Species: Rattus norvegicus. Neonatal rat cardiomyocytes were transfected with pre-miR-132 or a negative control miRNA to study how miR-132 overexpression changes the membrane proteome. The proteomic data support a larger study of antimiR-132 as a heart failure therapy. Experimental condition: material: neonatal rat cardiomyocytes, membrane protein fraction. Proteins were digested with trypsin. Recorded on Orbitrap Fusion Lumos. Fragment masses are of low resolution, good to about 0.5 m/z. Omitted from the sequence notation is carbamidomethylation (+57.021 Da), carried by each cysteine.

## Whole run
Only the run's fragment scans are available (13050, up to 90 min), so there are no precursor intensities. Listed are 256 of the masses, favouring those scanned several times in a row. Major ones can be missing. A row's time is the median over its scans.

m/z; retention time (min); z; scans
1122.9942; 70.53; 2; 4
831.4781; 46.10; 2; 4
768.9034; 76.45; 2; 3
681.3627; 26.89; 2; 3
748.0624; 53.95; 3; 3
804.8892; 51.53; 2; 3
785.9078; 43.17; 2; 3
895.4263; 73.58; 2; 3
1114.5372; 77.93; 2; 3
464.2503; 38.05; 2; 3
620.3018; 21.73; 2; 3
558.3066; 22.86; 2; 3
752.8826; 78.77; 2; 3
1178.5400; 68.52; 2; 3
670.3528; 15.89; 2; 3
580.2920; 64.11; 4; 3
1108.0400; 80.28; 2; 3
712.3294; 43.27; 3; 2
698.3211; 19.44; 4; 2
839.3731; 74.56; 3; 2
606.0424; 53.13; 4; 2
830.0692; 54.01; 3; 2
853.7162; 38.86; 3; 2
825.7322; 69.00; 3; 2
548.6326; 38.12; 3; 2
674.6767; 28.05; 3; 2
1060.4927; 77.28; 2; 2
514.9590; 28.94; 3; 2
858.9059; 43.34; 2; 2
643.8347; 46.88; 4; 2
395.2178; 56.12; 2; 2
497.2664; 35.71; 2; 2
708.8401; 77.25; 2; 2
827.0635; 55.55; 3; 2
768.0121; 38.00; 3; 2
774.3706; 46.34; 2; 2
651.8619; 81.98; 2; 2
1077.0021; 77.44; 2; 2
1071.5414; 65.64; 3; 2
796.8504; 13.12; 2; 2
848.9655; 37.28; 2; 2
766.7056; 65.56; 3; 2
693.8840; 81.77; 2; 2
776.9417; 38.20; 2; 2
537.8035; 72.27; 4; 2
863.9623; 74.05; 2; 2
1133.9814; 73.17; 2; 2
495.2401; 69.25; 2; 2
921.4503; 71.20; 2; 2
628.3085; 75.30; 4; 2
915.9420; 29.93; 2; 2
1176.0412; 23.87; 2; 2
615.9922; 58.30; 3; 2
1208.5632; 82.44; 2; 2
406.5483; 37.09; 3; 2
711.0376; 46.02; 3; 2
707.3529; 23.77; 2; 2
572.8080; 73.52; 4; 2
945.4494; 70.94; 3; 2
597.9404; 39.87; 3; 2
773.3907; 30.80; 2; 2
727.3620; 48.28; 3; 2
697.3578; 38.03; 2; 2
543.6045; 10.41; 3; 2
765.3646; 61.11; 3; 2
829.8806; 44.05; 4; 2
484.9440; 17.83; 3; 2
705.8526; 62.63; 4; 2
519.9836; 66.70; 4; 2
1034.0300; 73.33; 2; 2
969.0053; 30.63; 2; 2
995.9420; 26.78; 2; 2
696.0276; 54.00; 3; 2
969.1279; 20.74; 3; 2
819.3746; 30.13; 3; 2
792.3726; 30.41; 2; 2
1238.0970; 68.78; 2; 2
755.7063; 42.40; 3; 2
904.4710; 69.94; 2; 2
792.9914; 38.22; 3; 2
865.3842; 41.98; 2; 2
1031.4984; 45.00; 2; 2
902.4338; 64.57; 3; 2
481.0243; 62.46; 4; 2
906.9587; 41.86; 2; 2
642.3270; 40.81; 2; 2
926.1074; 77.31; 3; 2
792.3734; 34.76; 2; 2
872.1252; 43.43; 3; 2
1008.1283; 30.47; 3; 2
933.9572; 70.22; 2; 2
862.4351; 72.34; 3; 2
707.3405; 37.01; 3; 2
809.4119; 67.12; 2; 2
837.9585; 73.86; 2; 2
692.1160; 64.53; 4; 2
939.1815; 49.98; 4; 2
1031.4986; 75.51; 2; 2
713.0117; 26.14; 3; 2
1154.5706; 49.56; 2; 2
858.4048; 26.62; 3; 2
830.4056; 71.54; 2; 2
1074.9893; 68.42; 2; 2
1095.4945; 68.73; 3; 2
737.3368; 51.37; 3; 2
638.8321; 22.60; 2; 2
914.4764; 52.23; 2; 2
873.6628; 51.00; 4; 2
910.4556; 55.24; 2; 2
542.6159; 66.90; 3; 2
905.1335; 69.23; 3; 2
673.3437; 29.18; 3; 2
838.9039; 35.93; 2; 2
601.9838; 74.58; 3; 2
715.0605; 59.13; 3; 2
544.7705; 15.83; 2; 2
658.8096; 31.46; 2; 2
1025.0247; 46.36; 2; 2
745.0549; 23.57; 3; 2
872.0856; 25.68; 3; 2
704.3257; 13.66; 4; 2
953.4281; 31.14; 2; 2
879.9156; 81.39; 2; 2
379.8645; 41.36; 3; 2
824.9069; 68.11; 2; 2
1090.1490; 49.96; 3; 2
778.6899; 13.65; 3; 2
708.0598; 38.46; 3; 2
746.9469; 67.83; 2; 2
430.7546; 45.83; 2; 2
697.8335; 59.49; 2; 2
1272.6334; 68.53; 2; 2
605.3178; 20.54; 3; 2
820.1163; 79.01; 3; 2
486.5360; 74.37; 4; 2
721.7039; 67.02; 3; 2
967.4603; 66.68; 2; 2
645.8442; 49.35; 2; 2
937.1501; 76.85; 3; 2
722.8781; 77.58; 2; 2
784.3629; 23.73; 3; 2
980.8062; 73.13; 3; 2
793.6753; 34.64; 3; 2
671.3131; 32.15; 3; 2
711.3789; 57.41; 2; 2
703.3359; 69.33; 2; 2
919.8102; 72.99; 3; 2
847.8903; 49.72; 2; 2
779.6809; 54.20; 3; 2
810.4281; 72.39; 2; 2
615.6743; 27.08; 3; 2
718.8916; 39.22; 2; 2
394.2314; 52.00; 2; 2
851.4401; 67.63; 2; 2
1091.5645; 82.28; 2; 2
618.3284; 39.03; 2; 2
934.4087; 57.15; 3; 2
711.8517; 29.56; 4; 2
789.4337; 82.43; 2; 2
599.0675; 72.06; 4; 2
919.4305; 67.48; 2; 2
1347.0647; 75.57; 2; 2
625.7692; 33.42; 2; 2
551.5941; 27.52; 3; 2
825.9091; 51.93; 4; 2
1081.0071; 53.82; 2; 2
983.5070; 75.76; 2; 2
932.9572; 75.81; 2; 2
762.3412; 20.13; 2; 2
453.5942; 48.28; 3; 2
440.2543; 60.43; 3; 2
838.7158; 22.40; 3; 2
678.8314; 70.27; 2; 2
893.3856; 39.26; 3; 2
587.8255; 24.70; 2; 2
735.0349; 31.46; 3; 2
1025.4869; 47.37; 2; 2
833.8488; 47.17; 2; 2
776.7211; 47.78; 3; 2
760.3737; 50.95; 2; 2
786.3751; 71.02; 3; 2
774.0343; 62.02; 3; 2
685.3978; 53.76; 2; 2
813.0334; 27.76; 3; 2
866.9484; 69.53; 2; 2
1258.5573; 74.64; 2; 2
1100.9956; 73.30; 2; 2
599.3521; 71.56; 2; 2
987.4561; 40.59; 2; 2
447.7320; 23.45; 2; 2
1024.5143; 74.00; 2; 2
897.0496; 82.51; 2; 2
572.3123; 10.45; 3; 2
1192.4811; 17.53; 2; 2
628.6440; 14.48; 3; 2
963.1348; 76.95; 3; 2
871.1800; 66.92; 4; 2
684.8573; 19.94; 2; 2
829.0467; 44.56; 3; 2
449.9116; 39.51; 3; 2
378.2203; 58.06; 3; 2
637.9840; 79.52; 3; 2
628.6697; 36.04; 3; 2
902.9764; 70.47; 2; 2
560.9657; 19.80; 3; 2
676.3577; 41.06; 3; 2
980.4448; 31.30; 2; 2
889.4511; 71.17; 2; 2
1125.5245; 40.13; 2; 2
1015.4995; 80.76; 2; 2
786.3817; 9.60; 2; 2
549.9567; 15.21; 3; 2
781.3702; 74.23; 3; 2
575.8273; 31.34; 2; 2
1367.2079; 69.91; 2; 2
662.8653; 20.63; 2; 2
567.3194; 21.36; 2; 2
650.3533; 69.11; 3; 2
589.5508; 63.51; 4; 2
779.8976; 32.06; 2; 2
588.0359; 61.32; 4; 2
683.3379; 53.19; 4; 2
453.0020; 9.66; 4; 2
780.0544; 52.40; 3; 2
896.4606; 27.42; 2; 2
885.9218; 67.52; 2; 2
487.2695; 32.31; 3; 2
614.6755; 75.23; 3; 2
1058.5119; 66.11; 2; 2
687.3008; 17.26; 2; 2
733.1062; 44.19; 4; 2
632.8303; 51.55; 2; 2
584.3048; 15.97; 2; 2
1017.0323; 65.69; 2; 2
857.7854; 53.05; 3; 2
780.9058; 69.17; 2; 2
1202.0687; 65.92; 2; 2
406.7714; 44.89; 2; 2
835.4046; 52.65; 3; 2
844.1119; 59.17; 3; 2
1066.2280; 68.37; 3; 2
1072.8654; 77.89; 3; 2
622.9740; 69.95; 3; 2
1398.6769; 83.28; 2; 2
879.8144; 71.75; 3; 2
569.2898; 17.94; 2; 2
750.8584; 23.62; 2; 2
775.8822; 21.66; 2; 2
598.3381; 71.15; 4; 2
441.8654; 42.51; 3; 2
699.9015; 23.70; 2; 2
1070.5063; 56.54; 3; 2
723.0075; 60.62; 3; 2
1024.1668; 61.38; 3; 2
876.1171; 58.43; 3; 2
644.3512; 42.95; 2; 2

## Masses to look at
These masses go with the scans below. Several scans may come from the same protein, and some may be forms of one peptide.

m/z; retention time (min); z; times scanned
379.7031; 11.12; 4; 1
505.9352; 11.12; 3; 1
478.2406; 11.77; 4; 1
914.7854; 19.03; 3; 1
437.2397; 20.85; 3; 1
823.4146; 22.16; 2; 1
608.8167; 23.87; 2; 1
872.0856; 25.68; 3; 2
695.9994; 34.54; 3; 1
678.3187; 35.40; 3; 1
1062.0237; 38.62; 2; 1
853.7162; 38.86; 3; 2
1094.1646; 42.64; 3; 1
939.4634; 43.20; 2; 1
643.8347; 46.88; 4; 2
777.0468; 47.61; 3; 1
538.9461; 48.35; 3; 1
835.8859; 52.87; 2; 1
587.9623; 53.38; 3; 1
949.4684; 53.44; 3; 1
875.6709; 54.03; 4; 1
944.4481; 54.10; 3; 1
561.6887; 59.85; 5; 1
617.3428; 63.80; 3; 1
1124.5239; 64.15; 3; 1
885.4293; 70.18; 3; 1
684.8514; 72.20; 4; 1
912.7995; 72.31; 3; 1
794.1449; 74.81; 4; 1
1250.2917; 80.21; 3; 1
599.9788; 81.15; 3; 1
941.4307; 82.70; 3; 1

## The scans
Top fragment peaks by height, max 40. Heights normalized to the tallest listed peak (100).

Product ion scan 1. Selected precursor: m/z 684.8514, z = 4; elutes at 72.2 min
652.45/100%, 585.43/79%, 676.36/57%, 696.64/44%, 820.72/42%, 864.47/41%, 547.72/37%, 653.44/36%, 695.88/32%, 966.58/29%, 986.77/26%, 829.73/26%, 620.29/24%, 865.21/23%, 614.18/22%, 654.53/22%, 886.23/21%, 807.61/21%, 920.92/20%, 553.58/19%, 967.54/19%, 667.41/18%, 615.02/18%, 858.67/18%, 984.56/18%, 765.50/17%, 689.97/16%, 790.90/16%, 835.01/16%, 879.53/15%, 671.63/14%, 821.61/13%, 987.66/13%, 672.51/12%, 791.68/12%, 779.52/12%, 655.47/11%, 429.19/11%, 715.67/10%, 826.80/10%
Call: EGKLQPHEFQGGTFTISNLGMFGIK
Probability: 90%
Could also be: -
Peak assignments: 553.58 (b15+++), 620.29 (b17+++), 652.45 (y6), 696.64 (b13-H2O++), 765.50 (y7), 829.73 (b15++), 864.47 (b24+++), 879.53 (y8), 886.23 (b16++), 966.58 (y9), 967.54 (y9 iso1), 986.77 (b18++)

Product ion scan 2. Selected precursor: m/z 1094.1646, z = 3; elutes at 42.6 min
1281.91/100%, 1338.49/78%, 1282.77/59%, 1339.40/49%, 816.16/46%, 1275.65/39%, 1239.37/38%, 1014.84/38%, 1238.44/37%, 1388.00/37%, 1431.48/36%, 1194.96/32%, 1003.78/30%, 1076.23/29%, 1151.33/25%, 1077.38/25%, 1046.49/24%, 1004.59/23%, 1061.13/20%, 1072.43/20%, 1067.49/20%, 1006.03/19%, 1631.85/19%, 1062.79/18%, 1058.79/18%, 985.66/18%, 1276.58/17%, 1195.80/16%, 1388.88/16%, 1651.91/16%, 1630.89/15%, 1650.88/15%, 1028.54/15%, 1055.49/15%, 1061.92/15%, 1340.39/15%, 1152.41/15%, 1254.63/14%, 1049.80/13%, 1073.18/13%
Call: SGSGMSVISSSSADQRLPEEPSSEDEQQVEK
Probability: 90%
Could also be: -
Peak assignments: 816.16 (y14++), 1003.78 (b20++), 1014.84 (y17++), 1046.49 (y29+++), 1067.49 (b12), 1072.43 (y18++), 1151.33 (y20++), 1194.96 (y21++), 1238.44 (y22++), 1275.65 (y11), 1276.58 (y11 iso1), 1281.91 (y23++), 1338.49 (y24++), 1388.00 (y25++), 1431.48 (y26++), 1630.89 (y14), 1631.85 (y14 iso1), 1650.88 (b17), 1651.91 (b17 iso1)

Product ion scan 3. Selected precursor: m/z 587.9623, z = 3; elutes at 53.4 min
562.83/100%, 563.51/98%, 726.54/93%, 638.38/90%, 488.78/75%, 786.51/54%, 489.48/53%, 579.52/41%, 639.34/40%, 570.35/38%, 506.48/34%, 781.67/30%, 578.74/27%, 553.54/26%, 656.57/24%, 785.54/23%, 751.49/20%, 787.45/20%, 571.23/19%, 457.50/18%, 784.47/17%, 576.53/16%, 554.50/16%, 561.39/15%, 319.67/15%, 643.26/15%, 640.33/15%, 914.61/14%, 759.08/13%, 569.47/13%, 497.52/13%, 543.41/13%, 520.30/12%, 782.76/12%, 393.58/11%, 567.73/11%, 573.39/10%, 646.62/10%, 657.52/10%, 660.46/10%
Call: SLNRWEPQLPSCFK
Probability: 90%
Could also be: -
Peak assignments: 488.78 (y8++), 497.52 (b8-H2O++), 506.48 (b8++), 553.54 (y9++), 562.83 (b9++), 638.38 (y5), 639.34 (y5 iso1), 751.49 (y6), 781.67 (y12++), 786.51 (b6), 787.45 (b6 iso1)

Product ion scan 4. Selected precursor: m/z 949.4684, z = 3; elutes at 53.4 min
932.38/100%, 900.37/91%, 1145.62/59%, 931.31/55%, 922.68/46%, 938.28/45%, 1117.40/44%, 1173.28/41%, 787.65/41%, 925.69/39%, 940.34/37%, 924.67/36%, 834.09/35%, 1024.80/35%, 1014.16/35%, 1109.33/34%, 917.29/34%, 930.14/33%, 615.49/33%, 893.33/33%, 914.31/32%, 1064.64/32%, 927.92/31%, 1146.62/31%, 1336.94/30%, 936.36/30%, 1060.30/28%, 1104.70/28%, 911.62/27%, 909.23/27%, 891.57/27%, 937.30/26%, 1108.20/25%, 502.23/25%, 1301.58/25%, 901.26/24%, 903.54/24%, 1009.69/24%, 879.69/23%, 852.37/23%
Call: FGGGGDAGSKGPMVSAQESQAQAILQQAR
Probability: 90%
Could also be: -
Peak assignments: 502.23 (y4), 615.49 (y5), 852.37 (b19-H2O++ or b19-NH3++), 891.57 (b11), 930.14 (y17++), 1024.80 (b22++), 1060.30 (b23++), 1173.28 (b25++), 1301.58 (b27++), 1336.94 (b28++)

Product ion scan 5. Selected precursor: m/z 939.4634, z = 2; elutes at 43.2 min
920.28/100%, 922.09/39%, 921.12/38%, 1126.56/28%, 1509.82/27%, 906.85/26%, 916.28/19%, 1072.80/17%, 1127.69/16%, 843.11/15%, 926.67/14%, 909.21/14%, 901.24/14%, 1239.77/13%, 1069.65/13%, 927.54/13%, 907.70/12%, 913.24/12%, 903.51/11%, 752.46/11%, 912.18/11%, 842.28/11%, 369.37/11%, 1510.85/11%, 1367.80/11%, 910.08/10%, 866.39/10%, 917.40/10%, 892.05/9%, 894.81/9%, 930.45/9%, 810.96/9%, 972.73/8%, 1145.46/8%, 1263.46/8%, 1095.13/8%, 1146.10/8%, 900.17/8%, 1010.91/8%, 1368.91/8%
Call: GEAGPVGAIGPAGECSVPPR
Probability: 90%
Could also be: -
Peak assignments: 369.37 (y3), 752.46 (b9), 810.96 (y17++), 930.45 (precursor-H2O++), 972.73 (y9), 1069.65 (y10), 1126.56 (y11), 1127.69 (y11 iso1), 1239.77 (y12), 1367.80 (y14), 1368.91 (y14 iso1), 1509.82 (b17), 1510.85 (b17 iso1)

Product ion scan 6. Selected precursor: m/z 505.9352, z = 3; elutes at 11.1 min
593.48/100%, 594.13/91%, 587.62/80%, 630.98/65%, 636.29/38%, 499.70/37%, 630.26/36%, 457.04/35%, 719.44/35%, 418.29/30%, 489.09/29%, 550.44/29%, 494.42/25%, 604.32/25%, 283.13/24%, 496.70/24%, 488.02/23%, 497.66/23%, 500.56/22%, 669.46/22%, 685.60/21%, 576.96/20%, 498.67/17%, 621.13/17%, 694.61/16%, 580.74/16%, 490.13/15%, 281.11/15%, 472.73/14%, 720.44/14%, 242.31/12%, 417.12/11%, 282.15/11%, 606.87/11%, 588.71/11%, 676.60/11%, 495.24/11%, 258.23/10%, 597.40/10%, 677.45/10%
Call: FRNPPGKDSLQEK
Probability: 99%
Could also be: -
Peak assignments: 258.23 (b4++ or y2-H2O), 418.29 (b3), 457.04 (b8++), 604.32 (y5), 606.87 (y11++), 621.13 (b11++), 669.46 (b6), 719.44 (y6), 720.44 (y6 iso1)

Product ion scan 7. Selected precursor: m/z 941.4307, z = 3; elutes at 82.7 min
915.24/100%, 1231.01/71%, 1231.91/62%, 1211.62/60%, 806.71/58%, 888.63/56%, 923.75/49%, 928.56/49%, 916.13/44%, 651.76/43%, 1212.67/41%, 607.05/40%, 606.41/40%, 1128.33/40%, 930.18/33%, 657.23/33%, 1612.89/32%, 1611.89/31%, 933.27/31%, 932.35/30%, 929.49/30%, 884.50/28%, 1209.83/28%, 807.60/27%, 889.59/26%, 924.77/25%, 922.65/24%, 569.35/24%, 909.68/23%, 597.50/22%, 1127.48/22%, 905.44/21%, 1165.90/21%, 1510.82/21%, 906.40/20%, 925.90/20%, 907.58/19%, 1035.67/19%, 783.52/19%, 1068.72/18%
Call: DWSFYILAHTEFTPTETDVYACR
Probability: 90%
Could also be: -
Peak assignments: 569.35 (y4), 606.41 (y10++), 657.23 (y11++), 783.52 (y6), 806.71 (b13++), 884.50 (y7), 1127.48 (b19++), 1211.62 (y10), 1212.67 (y10 iso1), 1510.82 (b12), 1611.89 (b13), 1612.89 (b13 iso1)

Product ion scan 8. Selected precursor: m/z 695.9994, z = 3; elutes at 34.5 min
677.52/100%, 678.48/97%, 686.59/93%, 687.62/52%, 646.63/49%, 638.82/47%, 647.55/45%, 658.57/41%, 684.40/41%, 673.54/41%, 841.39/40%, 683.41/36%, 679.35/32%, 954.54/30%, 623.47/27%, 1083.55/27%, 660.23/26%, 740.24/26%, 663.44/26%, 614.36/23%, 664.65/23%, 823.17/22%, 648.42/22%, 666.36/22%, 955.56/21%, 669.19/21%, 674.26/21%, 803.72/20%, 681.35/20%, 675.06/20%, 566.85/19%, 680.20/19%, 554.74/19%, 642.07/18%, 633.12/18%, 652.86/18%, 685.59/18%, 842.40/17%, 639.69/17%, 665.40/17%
Call: GDSSSKKDVVELTDDTFDK
Probability: 60%
Could also be: -
Peak assignments: 566.85 (b11++), 614.36 (b12-H2O++), 623.47 (b12++), 638.82 (y17+++), 674.26 (b13++), 740.24 (y6), 841.39 (y7), 842.40 (y7 iso1), 954.54 (y8), 955.56 (y8 iso1), 1083.55 (y9)

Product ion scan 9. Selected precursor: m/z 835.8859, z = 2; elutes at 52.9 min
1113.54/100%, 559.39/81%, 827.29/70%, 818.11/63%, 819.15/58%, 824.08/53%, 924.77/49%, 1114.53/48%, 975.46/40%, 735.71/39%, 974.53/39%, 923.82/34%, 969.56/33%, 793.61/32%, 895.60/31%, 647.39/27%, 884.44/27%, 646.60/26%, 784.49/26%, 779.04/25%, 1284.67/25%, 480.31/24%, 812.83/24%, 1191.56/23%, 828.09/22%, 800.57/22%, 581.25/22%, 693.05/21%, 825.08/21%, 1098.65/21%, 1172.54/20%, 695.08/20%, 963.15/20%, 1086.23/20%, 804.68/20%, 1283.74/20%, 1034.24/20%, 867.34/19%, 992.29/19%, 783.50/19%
Call: NSWGKEWGMDGYIK
Probability: 99%
Could also be: -
Peak assignments: 480.31 (y4), 735.71 (y12++), 779.04 (y13++), 783.50 (y7), 827.29 (precursor-H2O++), 969.56 (y8), 1098.65 (y9), 1191.56 (b10), 1283.74 (y11)

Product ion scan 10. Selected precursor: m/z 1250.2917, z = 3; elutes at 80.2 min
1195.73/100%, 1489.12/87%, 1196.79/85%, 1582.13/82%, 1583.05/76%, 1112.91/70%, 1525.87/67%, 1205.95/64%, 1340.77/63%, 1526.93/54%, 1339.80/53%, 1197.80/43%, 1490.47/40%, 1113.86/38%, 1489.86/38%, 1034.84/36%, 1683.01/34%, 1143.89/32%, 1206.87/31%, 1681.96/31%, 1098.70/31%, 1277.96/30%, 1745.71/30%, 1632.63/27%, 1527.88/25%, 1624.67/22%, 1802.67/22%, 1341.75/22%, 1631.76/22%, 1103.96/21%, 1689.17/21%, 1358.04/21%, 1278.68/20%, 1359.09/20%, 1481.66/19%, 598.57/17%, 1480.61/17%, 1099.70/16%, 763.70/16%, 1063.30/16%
Call: LFNLVGEPSIHCTSIDGQVGVWSGPPPQCIELNK
Probability: 90%
Could also be: -
Peak assignments: 598.57 (y10++), 763.70 (y13++), 1034.84 (b19++), 1063.30 (b20++), 1098.70 (y9), 1099.70 (y9 iso1), 1103.96 (b21-H2O++ or b21-NH3++), 1112.91 (b21++), 1195.73 (y10), 1196.79 (y10 iso1), 1205.95 (b22++), 1277.96 (b24++), 1339.80 (y12), 1489.12 (y27++), 1525.87 (y13), 1526.93 (y13 iso1), 1582.13 (y29++), 1631.76 (y30++), 1681.96 (y15), 1683.01 (y15 iso1)

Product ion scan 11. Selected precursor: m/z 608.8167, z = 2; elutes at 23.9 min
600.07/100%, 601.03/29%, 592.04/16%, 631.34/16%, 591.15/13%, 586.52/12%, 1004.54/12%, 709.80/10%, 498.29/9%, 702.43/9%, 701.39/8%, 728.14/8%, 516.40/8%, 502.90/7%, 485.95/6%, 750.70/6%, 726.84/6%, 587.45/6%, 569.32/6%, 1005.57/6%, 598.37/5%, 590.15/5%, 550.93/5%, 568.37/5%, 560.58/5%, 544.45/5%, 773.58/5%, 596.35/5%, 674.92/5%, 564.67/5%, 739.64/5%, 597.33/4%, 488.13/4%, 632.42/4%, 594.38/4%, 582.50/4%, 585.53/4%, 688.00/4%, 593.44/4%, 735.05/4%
Call: QSLDAASQQLR
Probability: 90%
Could also be: -
Peak assignments: 498.29 (b5-NH3), 544.45 (y4), 568.37 (b6-H2O), 569.32 (b6-NH3), 586.52 (b6), 587.45 (b6 iso1), 600.07 (precursor-H2O++), 631.34 (y5), 632.42 (y5 iso1), 702.43 (y6)

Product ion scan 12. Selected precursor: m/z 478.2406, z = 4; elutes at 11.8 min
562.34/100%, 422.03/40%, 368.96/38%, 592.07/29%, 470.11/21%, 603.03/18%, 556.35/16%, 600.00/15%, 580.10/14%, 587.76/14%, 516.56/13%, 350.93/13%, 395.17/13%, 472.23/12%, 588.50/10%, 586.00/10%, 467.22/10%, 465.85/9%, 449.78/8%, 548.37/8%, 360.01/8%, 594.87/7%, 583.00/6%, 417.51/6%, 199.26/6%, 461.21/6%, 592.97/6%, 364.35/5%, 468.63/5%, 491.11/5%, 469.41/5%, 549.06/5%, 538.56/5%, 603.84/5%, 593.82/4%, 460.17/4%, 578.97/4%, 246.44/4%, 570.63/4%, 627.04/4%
Call: IIHGSGYSDEDKRGFTK
Probability: 75%
Could also be: IIHGSGYSDEDRKGFTK (confidence 10%)
More than one sequence is compatible with the scan.
Peak assignments for the first candidate: 199.26 (a2), 364.35 (b3), 368.96 (y6++), 395.17 (y3), 465.85 (b9++), 516.56 (y14+++), 562.34 (y15+++), 587.76 (b11++), 592.07 (y10++), 600.00 (y16+++)

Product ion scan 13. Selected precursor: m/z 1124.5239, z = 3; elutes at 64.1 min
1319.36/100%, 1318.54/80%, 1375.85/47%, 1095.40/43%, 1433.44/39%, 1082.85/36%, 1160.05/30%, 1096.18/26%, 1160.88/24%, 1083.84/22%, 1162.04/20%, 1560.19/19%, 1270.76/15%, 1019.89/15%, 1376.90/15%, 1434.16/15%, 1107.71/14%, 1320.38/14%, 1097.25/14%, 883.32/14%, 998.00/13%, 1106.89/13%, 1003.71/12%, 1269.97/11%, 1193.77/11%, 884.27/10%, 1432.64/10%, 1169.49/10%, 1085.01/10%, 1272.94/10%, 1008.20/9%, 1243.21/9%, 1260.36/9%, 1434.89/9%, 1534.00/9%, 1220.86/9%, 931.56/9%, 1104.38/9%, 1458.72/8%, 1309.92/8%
Call: CFSIDNPGYEPEVVAVHPGGDTVAVGGSDGNVR
Probability: 60%
Could also be: -
Peak assignments: 883.32 (y19++), 931.56 (y10), 1095.40 (y23++), 1160.05 (y24++), 1269.97 (y26++), 1318.54 (y27++), 1432.64 (y29++)

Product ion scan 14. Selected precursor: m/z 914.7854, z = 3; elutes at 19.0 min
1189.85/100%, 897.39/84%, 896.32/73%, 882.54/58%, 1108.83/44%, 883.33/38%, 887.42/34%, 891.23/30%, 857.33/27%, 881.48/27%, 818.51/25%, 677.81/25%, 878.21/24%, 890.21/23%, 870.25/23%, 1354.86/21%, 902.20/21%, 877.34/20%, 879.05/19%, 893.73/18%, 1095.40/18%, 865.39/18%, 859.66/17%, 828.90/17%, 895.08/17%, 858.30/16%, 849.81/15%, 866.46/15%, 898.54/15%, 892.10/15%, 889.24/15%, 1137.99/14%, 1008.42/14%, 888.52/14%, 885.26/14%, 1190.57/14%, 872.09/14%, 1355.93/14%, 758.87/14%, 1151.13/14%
Call: KAASQQDAVTEGAMPAATGKDQPPSTGK
Probability: 60%
Could also be: -
Peak assignments: 677.81 (y14++), 865.39 (b18++), 872.09 (y18++), 881.48 (b9-H2O), 893.73 (b19++), 1354.86 (y14), 1355.93 (y14 iso1)

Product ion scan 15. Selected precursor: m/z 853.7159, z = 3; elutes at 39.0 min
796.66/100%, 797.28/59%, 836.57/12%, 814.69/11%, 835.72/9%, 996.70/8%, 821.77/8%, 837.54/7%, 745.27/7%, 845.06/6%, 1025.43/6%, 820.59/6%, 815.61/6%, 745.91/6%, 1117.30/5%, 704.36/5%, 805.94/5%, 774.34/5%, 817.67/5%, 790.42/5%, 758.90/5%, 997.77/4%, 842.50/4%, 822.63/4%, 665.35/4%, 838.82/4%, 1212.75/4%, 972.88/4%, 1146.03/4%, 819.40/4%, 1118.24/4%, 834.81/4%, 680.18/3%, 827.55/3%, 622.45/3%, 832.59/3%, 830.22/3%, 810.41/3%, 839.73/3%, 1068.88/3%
Call: GDPGPSGPPGLPGDDGERGDDGEVGPR
Probability: 90%
Could also be: -
Peak assignments: 665.35 (b8), 796.66 (y25+++), 814.69 (y16++), 819.40 (b10), 996.70 (y20++)

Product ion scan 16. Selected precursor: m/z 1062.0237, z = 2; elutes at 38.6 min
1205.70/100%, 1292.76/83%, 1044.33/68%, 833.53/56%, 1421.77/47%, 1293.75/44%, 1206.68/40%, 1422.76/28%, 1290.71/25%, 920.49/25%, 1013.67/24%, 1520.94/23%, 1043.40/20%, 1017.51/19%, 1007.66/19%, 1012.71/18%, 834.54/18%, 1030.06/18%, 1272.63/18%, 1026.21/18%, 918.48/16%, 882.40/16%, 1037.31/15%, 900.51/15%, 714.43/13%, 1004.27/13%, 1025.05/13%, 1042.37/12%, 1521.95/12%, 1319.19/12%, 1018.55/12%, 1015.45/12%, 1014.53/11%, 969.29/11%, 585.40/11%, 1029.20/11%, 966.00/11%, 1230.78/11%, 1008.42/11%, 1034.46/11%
Call: VSISSEVESPTSSPSSSSLQK
Probability: 99%
Could also be: -
Peak assignments: 585.40 (b6-H2O), 833.53 (y8), 834.54 (y8 iso1), 900.51 (b9-H2O), 918.48 (b9), 920.49 (y9), 969.29 (y19++), 1007.66 (y10), 1012.71 (y20++), 1015.45 (b10), 1205.70 (y12), 1206.68 (y12 iso1), 1272.63 (b13-H2O), 1290.71 (b13), 1292.76 (y13), 1293.75 (y13 iso1), 1421.77 (y14), 1422.76 (y14 iso1), 1520.94 (y15), 1521.95 (y15 iso1)

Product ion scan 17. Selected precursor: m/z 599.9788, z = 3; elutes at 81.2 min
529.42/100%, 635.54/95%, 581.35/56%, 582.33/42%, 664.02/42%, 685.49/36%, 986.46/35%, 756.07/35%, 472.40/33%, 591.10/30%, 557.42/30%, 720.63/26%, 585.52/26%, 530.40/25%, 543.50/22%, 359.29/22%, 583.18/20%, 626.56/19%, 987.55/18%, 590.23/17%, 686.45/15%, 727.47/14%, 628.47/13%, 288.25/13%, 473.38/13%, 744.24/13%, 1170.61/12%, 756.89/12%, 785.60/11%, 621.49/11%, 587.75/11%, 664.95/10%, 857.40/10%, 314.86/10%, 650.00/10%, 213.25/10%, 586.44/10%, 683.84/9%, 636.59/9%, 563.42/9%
Call: SSAEPGARITSQLHTSR
Probability: 40%
Could also be: -
Peak assignments: 472.40 (b5), 473.38 (b5 iso1), 529.42 (b6 or b11++), 591.10 (y10-H2O++), 626.56 (y11-H2O++), 635.54 (y11++), 650.00 (b13++), 664.02 (y12++)

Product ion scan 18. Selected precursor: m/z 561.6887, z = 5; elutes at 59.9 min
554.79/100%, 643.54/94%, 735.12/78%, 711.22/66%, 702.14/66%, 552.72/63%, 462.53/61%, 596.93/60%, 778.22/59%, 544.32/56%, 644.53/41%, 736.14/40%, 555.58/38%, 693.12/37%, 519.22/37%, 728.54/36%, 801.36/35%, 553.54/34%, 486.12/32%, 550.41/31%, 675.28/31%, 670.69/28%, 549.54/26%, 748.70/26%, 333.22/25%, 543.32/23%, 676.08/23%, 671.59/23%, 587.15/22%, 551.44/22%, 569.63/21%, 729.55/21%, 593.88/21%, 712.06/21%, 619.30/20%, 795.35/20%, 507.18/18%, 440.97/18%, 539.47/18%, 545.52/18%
Call: KTCEEHQLCVVAVLPHILDTGATGR
Probability: 90%
Could also be: -
Peak assignments: 333.22 (y3), 486.12 (b12+++), 519.22 (b4), 593.88 (b9++ or y17+++), 643.54 (b10++), 675.28 (y13++), 693.12 (b11++), 711.22 (y14++), 728.54 (b12++), 748.70 (b19+++), 778.22 (b13++)

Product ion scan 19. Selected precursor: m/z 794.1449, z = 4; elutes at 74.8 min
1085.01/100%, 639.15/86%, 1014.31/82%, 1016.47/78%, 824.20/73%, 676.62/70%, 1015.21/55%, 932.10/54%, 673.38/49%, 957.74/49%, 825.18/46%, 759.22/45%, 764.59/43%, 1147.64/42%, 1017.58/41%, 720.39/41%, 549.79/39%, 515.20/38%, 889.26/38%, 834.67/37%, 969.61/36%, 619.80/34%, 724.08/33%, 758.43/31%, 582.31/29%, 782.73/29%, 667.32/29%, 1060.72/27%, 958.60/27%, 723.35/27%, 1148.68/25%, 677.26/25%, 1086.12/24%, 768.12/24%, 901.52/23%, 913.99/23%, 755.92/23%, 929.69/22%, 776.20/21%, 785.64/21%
Call: MHAAYIRPGGVHQDLPLGLMDDIYEFSK
Probability: 90%
Could also be: -
Peak assignments: 549.79 (b15+++), 582.31 (b16+++), 673.38 (y5), 676.62 (b19+++), 764.59 (y13++), 824.20 (b15++), 834.67 (b23+++), 901.52 (y7), 932.10 (b25+++), 957.74 (b18++), 1014.31 (b19++), 1016.47 (y8), 1017.58 (y8 iso1), 1060.72 (y18++), 1147.64 (y9), 1148.68 (y9 iso1)

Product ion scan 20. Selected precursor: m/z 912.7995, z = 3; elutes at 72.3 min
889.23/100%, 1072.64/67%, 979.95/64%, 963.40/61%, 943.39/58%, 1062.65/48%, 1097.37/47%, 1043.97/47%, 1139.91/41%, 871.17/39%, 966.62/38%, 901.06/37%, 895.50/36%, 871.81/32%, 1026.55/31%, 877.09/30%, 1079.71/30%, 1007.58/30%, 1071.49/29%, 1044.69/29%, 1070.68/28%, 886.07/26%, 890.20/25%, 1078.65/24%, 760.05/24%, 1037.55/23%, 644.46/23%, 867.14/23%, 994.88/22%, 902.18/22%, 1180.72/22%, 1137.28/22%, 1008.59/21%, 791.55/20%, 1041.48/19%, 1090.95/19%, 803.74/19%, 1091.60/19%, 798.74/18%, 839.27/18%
Call: EGKLQPHEFQGGTFTISNLGMFGIK
Probability: 90%
Could also be: -
Peak assignments: 886.07 (b16++), 966.62 (y9), 1071.49 (b20++), 1079.71 (y10), 1090.95 (y20++), 1137.28 (b21++), 1180.72 (y11)

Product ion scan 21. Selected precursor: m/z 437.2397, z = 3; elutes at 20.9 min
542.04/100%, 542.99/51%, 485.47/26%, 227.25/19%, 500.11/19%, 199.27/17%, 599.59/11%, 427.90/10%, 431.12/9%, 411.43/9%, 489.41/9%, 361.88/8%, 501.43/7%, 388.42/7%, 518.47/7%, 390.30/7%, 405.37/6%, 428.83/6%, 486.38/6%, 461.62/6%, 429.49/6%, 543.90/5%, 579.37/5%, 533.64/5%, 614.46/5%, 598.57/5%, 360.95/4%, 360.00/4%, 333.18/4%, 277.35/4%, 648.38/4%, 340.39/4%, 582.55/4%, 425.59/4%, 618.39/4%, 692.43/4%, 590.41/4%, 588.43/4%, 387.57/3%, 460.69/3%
Call: HQAQACLLLQK
Probability: 90%
Could also be: -
Peak assignments: 405.37 (b7++), 501.43 (y4), 582.55 (b10++), 614.46 (y5)

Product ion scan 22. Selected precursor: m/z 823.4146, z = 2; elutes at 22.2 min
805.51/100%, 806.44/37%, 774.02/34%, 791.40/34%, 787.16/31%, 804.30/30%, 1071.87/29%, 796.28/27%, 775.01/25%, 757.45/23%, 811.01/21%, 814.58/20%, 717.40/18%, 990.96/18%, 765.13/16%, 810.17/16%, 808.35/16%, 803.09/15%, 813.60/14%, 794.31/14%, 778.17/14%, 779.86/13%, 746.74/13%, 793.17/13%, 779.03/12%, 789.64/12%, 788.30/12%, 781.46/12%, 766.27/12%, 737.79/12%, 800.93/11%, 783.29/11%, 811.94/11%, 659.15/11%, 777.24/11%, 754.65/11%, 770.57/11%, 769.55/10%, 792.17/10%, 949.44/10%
Call: VLLNEQGHYDATTGK
Probability: 90%
Could also be: -
Peak assignments: 774.02 (y14++), 814.58 (precursor-H2O++), 949.44 (y9)

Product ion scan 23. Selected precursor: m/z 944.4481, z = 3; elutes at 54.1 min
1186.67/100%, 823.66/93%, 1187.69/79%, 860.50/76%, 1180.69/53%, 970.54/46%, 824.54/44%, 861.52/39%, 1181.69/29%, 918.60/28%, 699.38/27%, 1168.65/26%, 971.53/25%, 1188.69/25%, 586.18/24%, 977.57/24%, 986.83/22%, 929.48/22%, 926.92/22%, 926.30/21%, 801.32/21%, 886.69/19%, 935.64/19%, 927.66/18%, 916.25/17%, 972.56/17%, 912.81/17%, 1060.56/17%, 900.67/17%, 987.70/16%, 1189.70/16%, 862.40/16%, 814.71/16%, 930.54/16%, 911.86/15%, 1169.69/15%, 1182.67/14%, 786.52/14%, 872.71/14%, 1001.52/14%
Call: MVGGGLQSAQASVPTEEELSPTEEEQK
Probability: 90%
Could also be: -
Peak assignments: 801.32 (b9), 823.66 (y14++), 860.50 (y7), 861.52 (y7 iso1), 886.69 (b18++), 929.48 (b10), 930.54 (b10 iso1), 977.57 (b20-H2O++), 986.83 (b20++), 1060.56 (y9), 1168.65 (b13-H2O), 1169.69 (b13-H2O iso1), 1186.67 (b13), 1187.69 (b13 iso1)

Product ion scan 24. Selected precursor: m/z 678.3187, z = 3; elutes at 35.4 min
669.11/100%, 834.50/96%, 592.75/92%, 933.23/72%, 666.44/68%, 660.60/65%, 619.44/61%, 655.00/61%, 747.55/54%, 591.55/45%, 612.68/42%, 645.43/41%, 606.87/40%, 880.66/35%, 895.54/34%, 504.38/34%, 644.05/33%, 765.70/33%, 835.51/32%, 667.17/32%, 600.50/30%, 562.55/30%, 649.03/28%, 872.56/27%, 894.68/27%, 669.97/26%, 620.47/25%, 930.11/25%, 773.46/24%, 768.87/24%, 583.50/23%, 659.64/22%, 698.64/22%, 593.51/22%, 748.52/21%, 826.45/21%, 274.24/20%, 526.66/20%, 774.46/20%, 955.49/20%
Call: APSIAVHSMSSMSQDTEVR
Probability: 99%
Could also be: -
Peak assignments: 274.24 (y2), 504.38 (y4), 600.50 (b12++), 619.44 (y5), 620.47 (y5 iso1), 644.05 (b13++), 655.00 (y18+++), 747.55 (y6), 748.52 (y6 iso1), 765.70 (b15++), 834.50 (y7), 835.51 (y7 iso1), 880.66 (b17++), 894.68 (b9), 930.11 (b18++), 933.23 (y17++)

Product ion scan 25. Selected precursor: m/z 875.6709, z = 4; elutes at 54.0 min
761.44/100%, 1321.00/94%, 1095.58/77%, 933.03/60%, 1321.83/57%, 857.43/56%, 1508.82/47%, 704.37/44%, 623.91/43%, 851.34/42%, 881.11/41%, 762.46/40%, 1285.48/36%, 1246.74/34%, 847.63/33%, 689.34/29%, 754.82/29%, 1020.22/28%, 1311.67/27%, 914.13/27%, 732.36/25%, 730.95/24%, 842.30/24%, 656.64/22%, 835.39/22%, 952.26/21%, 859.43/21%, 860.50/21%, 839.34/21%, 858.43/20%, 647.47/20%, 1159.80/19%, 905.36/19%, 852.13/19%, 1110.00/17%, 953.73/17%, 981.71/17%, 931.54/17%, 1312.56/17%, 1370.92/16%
Call: KCFSIDNPGYEPEVVAVHPGGDTVAVGGSDGNVR
Probability: 90%
Could also be: -
Peak assignments: 623.91 (y13++), 647.47 (y6), 656.64 (b11++), 704.37 (y7), 761.44 (y8), 762.46 (y8 iso1), 847.63 (y18++), 857.43 (b24+++), 881.11 (b25+++), 914.13 (b26+++), 931.54 (y10), 952.26 (b28+++), 953.73 (b17++), 1159.80 (y24++), 1246.74 (y13), 1285.48 (b24++), 1311.67 (b11), 1312.56 (b11 iso1), 1321.00 (b25++)

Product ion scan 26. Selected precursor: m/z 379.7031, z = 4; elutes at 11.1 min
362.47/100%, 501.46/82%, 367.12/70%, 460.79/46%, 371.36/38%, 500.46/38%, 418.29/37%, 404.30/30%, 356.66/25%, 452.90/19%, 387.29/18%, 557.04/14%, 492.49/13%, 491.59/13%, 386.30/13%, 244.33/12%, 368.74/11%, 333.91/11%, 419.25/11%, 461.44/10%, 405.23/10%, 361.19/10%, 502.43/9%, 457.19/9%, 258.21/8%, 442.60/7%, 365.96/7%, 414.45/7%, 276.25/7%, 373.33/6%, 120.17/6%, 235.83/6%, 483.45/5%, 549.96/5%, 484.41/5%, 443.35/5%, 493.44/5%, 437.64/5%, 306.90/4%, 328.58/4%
Call: FRNPPGKDSLQEK
Probability: 99%
Could also be: -
Peak assignments: 258.21 (b4++ or y2-H2O), 306.90 (b5++), 367.12 (y10+++), 386.30 (y3-H2O), 404.30 (y3), 405.23 (y3 iso1), 418.29 (b3), 419.25 (b3 iso1), 452.90 (y8++), 500.46 (b9++), 501.46 (y9++), 549.96 (y10++), 557.04 (b10++)

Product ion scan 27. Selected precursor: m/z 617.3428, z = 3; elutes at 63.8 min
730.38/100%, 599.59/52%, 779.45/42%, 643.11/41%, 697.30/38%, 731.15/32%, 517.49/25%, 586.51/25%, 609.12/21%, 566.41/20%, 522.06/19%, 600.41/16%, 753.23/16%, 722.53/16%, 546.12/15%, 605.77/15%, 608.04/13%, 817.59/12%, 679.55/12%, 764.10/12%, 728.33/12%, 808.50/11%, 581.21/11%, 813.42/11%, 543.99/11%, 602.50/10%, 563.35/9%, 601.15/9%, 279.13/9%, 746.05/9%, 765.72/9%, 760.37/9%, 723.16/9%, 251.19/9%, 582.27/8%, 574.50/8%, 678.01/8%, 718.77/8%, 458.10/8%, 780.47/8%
Call: RPLAPPGAGPGAELPFFR
Probability: 90%
Could also be: -
Peak assignments: 458.10 (b10++), 517.49 (y9++ or b5-H2O), 522.06 (b12++), 546.12 (y10++), 566.41 (y4), 586.51 (b13++), 643.11 (b14++), 679.55 (y5), 760.37 (b8), 808.50 (y6), 817.59 (b9)

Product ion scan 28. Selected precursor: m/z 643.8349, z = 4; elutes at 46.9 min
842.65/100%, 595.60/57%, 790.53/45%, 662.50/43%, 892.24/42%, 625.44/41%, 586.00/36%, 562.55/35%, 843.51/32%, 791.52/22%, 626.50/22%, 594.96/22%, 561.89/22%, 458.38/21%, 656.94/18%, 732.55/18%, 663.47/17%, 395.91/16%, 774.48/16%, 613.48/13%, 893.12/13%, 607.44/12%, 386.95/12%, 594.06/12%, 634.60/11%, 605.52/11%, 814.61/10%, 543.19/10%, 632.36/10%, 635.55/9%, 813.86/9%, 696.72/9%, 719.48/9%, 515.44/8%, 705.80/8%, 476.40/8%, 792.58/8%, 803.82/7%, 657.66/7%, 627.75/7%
Call: VGAVN(deam)ADKHQSLGGQYGVQGFPTIK
Probability: 70%
Could also be: VGAVNADKHQSLGGQ(deam)YGVQGFPTIK (confidence 10%)
The site of the modification is ambiguous.
Peak assignments for the first candidate: 395.91 (y7++), 458.38 (y4), 543.19 (b16+++), 605.52 (y5), 656.94 (b20+++), 662.50 (y6), 663.47 (y6 iso1), 732.55 (b15++), 790.53 (y7), 791.52 (y7 iso1), 813.86 (b16++), 842.65 (b17++), 892.24 (b18++)

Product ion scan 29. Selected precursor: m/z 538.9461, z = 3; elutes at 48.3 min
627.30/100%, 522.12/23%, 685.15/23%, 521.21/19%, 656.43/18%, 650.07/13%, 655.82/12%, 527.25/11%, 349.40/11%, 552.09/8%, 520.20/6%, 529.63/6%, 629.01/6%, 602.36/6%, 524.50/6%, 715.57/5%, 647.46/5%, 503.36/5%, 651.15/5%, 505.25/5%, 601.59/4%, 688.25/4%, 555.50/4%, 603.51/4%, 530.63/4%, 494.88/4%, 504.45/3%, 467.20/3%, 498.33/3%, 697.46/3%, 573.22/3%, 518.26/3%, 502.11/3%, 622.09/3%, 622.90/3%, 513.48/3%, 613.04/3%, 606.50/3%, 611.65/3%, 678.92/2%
Call: GSTAPVGGGSFPNITPR
Probability: 90%
Could also be: -
Peak assignments: 349.40 (y6++), 552.09 (y11++), 627.30 (b8), 650.07 (y13++), 685.15 (y14++), 697.46 (y6)

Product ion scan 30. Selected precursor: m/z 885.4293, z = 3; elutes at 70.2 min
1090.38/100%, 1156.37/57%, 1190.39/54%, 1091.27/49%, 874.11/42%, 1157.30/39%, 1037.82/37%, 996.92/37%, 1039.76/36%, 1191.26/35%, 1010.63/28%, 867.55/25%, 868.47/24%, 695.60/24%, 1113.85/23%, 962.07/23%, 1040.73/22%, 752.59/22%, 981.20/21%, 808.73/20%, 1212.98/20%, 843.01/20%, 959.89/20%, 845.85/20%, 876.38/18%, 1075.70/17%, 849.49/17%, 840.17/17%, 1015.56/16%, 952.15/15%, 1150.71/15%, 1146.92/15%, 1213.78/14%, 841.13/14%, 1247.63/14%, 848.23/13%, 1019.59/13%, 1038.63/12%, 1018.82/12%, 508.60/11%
Call: QFSITCEVNSVWTSPQDVCIRK
Probability: 90%
Could also be: -
Peak assignments: 695.60 (y11++), 843.01 (y21+++), 845.85 (y14++), 959.89 (y16++), 1015.56 (y8), 1039.76 (y17++), 1090.38 (y18++), 1146.92 (y19++), 1190.39 (y20++)

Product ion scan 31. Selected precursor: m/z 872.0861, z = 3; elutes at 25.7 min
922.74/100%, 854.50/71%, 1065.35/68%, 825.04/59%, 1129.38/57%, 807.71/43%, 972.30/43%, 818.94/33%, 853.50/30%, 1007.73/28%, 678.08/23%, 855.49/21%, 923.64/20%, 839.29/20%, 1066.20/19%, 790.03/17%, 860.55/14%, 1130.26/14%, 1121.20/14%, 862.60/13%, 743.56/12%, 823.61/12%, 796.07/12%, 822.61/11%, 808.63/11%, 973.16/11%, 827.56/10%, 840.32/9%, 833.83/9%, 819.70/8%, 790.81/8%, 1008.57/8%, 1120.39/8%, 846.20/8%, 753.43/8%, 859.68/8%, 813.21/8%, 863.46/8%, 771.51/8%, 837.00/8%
Call: AASQQDAVTEGAMPAATGKDQPPSTGK
Probability: 90%
Could also be: -
Peak assignments: 678.08 (y14++), 743.56 (y15++), 753.43 (b8-H2O or y23+++), 771.51 (b8), 807.71 (y17++), 825.04 (y25+++), 922.74 (y19++), 972.30 (y20++), 1007.73 (y21++), 1065.35 (y22++), 1129.38 (y23++ or b12)

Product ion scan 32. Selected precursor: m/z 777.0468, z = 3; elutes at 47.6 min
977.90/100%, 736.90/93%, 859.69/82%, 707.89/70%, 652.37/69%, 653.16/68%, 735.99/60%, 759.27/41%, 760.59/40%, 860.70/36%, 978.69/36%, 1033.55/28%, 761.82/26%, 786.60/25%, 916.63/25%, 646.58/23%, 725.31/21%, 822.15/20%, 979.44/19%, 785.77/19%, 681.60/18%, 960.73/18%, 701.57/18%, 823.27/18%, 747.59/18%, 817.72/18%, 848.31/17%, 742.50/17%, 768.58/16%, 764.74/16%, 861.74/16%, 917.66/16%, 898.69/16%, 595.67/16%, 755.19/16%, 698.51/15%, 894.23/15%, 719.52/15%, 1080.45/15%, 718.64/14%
Call: TGPPGPPGVVGPQGPTGETGPMGER
Probability: 90%
Could also be: -
Peak assignments: 646.58 (y6), 735.99 (y15++), 747.59 (y7), 760.59 (b9), 785.77 (y16++), 859.69 (b10), 860.70 (b10 iso1), 898.69 (b11-H2O), 916.63 (b11), 917.66 (b11 iso1), 960.73 (y20++)

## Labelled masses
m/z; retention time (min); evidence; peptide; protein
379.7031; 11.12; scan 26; FRNPPGKDSLQEK; Tmem30a
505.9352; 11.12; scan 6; FRNPPGKDSLQEK; Tmem30a
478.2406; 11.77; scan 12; IIHGSGYSDEDKRGFTK (uncertain); -
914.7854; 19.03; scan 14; KAASQQDAVTEGAMPAATGKDQPPSTGK (uncertain); Mybbp1a, if the peptide is right
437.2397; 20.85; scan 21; HQAQACLLLQK; Mybbp1a
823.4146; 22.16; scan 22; VLLNEQGHYDATTGK; C1qtnf5
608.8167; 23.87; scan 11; QSLDAASQQLR; Mad1l1
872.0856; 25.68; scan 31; AASQQDAVTEGAMPAATGKDQPPSTGK; Mybbp1a
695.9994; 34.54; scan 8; GDSSSKKDVVELTDDTFDK (uncertain); Pdia6, if the peptide is right
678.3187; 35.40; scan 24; APSIAVHSMSSMSQDTEVR; Ptpn1
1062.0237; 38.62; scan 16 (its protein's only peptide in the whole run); VSISSEVESPTSSPSSSSLQK; Atp7a (rests on one peptide)
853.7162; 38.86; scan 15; GDPGPSGPPGLPGDDGERGDDGEVGPR; Col5a1
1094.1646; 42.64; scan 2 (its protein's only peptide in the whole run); SGSGMSVISSSSADQRLPEEPSSEDEQQVEK; Itsn1 (rests on one peptide)
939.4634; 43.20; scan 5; GEAGPVGAIGPAGECSVPPR; C1qtnf5
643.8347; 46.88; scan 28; VGAVN(deam)ADKHQSLGGQYGVQGFPTIK (uncertain); Pdia6, if the peptide is right
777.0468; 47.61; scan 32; TGPPGPPGVVGPQGPTGETGPMGER; Col5a1
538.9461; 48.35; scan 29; GSTAPVGGGSFPNITPR; Pdia6
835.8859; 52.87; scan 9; NSWGKEWGMDGYIK; Ctsl
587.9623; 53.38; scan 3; SLNRWEPQLPSCFK; Cr1l
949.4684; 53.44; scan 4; FGGGGDAGSKGPMVSAQESQAQAILQQAR; Col5a1
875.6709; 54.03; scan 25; KCFSIDNPGYEPEVVAVHPGGDTVAVGGSDGNVR; Wdr1
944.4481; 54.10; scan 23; MVGGGLQSAQASVPTEEELSPTEEEQK; Ptpn1
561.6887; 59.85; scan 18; KTCEEHQLCVVAVLPHILDTGATGR; Pdia6
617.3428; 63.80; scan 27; RPLAPPGAGPGAELPFFR; P3h2
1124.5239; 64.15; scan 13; CFSIDNPGYEPEVVAVHPGGDTVAVGGSDGNVR (uncertain); Wdr1, if the peptide is right
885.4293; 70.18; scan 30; QFSITCEVNSVWTSPQDVCIRK; Cr1l
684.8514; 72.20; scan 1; EGKLQPHEFQGGTFTISNLGMFGIK; Dlat
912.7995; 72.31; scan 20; EGKLQPHEFQGGTFTISNLGMFGIK; Dlat
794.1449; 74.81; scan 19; MHAAYIRPGGVHQDLPLGLMDDIYEFSK; Ndufs2
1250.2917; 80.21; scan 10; LFNLVGEPSIHCTSIDGQVGVWSGPPPQCIELNK; Cr1l
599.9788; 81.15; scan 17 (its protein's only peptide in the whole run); SSAEPGARITSQLHTSR (only a guess); Ccdc38, if the peptide is right (rests on one peptide)
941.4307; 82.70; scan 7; DWSFYILAHTEFTPTETDVYACR; B2m

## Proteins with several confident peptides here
- Scans 3, 10 and 30: 3 peptides of Complement component receptor 1-like protein (Cr1l, Q63135). These scans cover residues 76-97, 199-232 and 277-290 of its 559 residues.
- Scans 4, 15 and 32: 3 peptides of Collagen alpha-1(V) chain (Col5a1, Q9JI03). These scans cover residues 528-556, 648-674 and 992-1016 of its 1840 residues.
- Scans 5 and 22: 2 peptides of Complement C1q tumor necrosis factor-related protein 5 (C1qtnf5, Q5FVH0). These scans cover residues 84-103 and 128-142 of its 243 residues.
- Scans 18 and 29: 2 peptides of Protein disulfide-isomerase A6 (Pdia6, Q63081). These scans cover residues 289-313 and 393-409 of its 440 residues. Scans 8 and 28 may belong here too.
- Scans 21 and 31: 2 peptides of Myb-binding protein 1A (Mybbp1a, O35821). These scans cover residues 1025-1035 and 1198-1224 of its 1344 residues. Scan 14 may belong here too.
- Scans 23 and 24: 2 peptides of Tyrosine-protein phosphatase non-receptor type 1 (Ptpn1, P20417). These scans cover residues 352-370 and 373-399 of its 432 residues.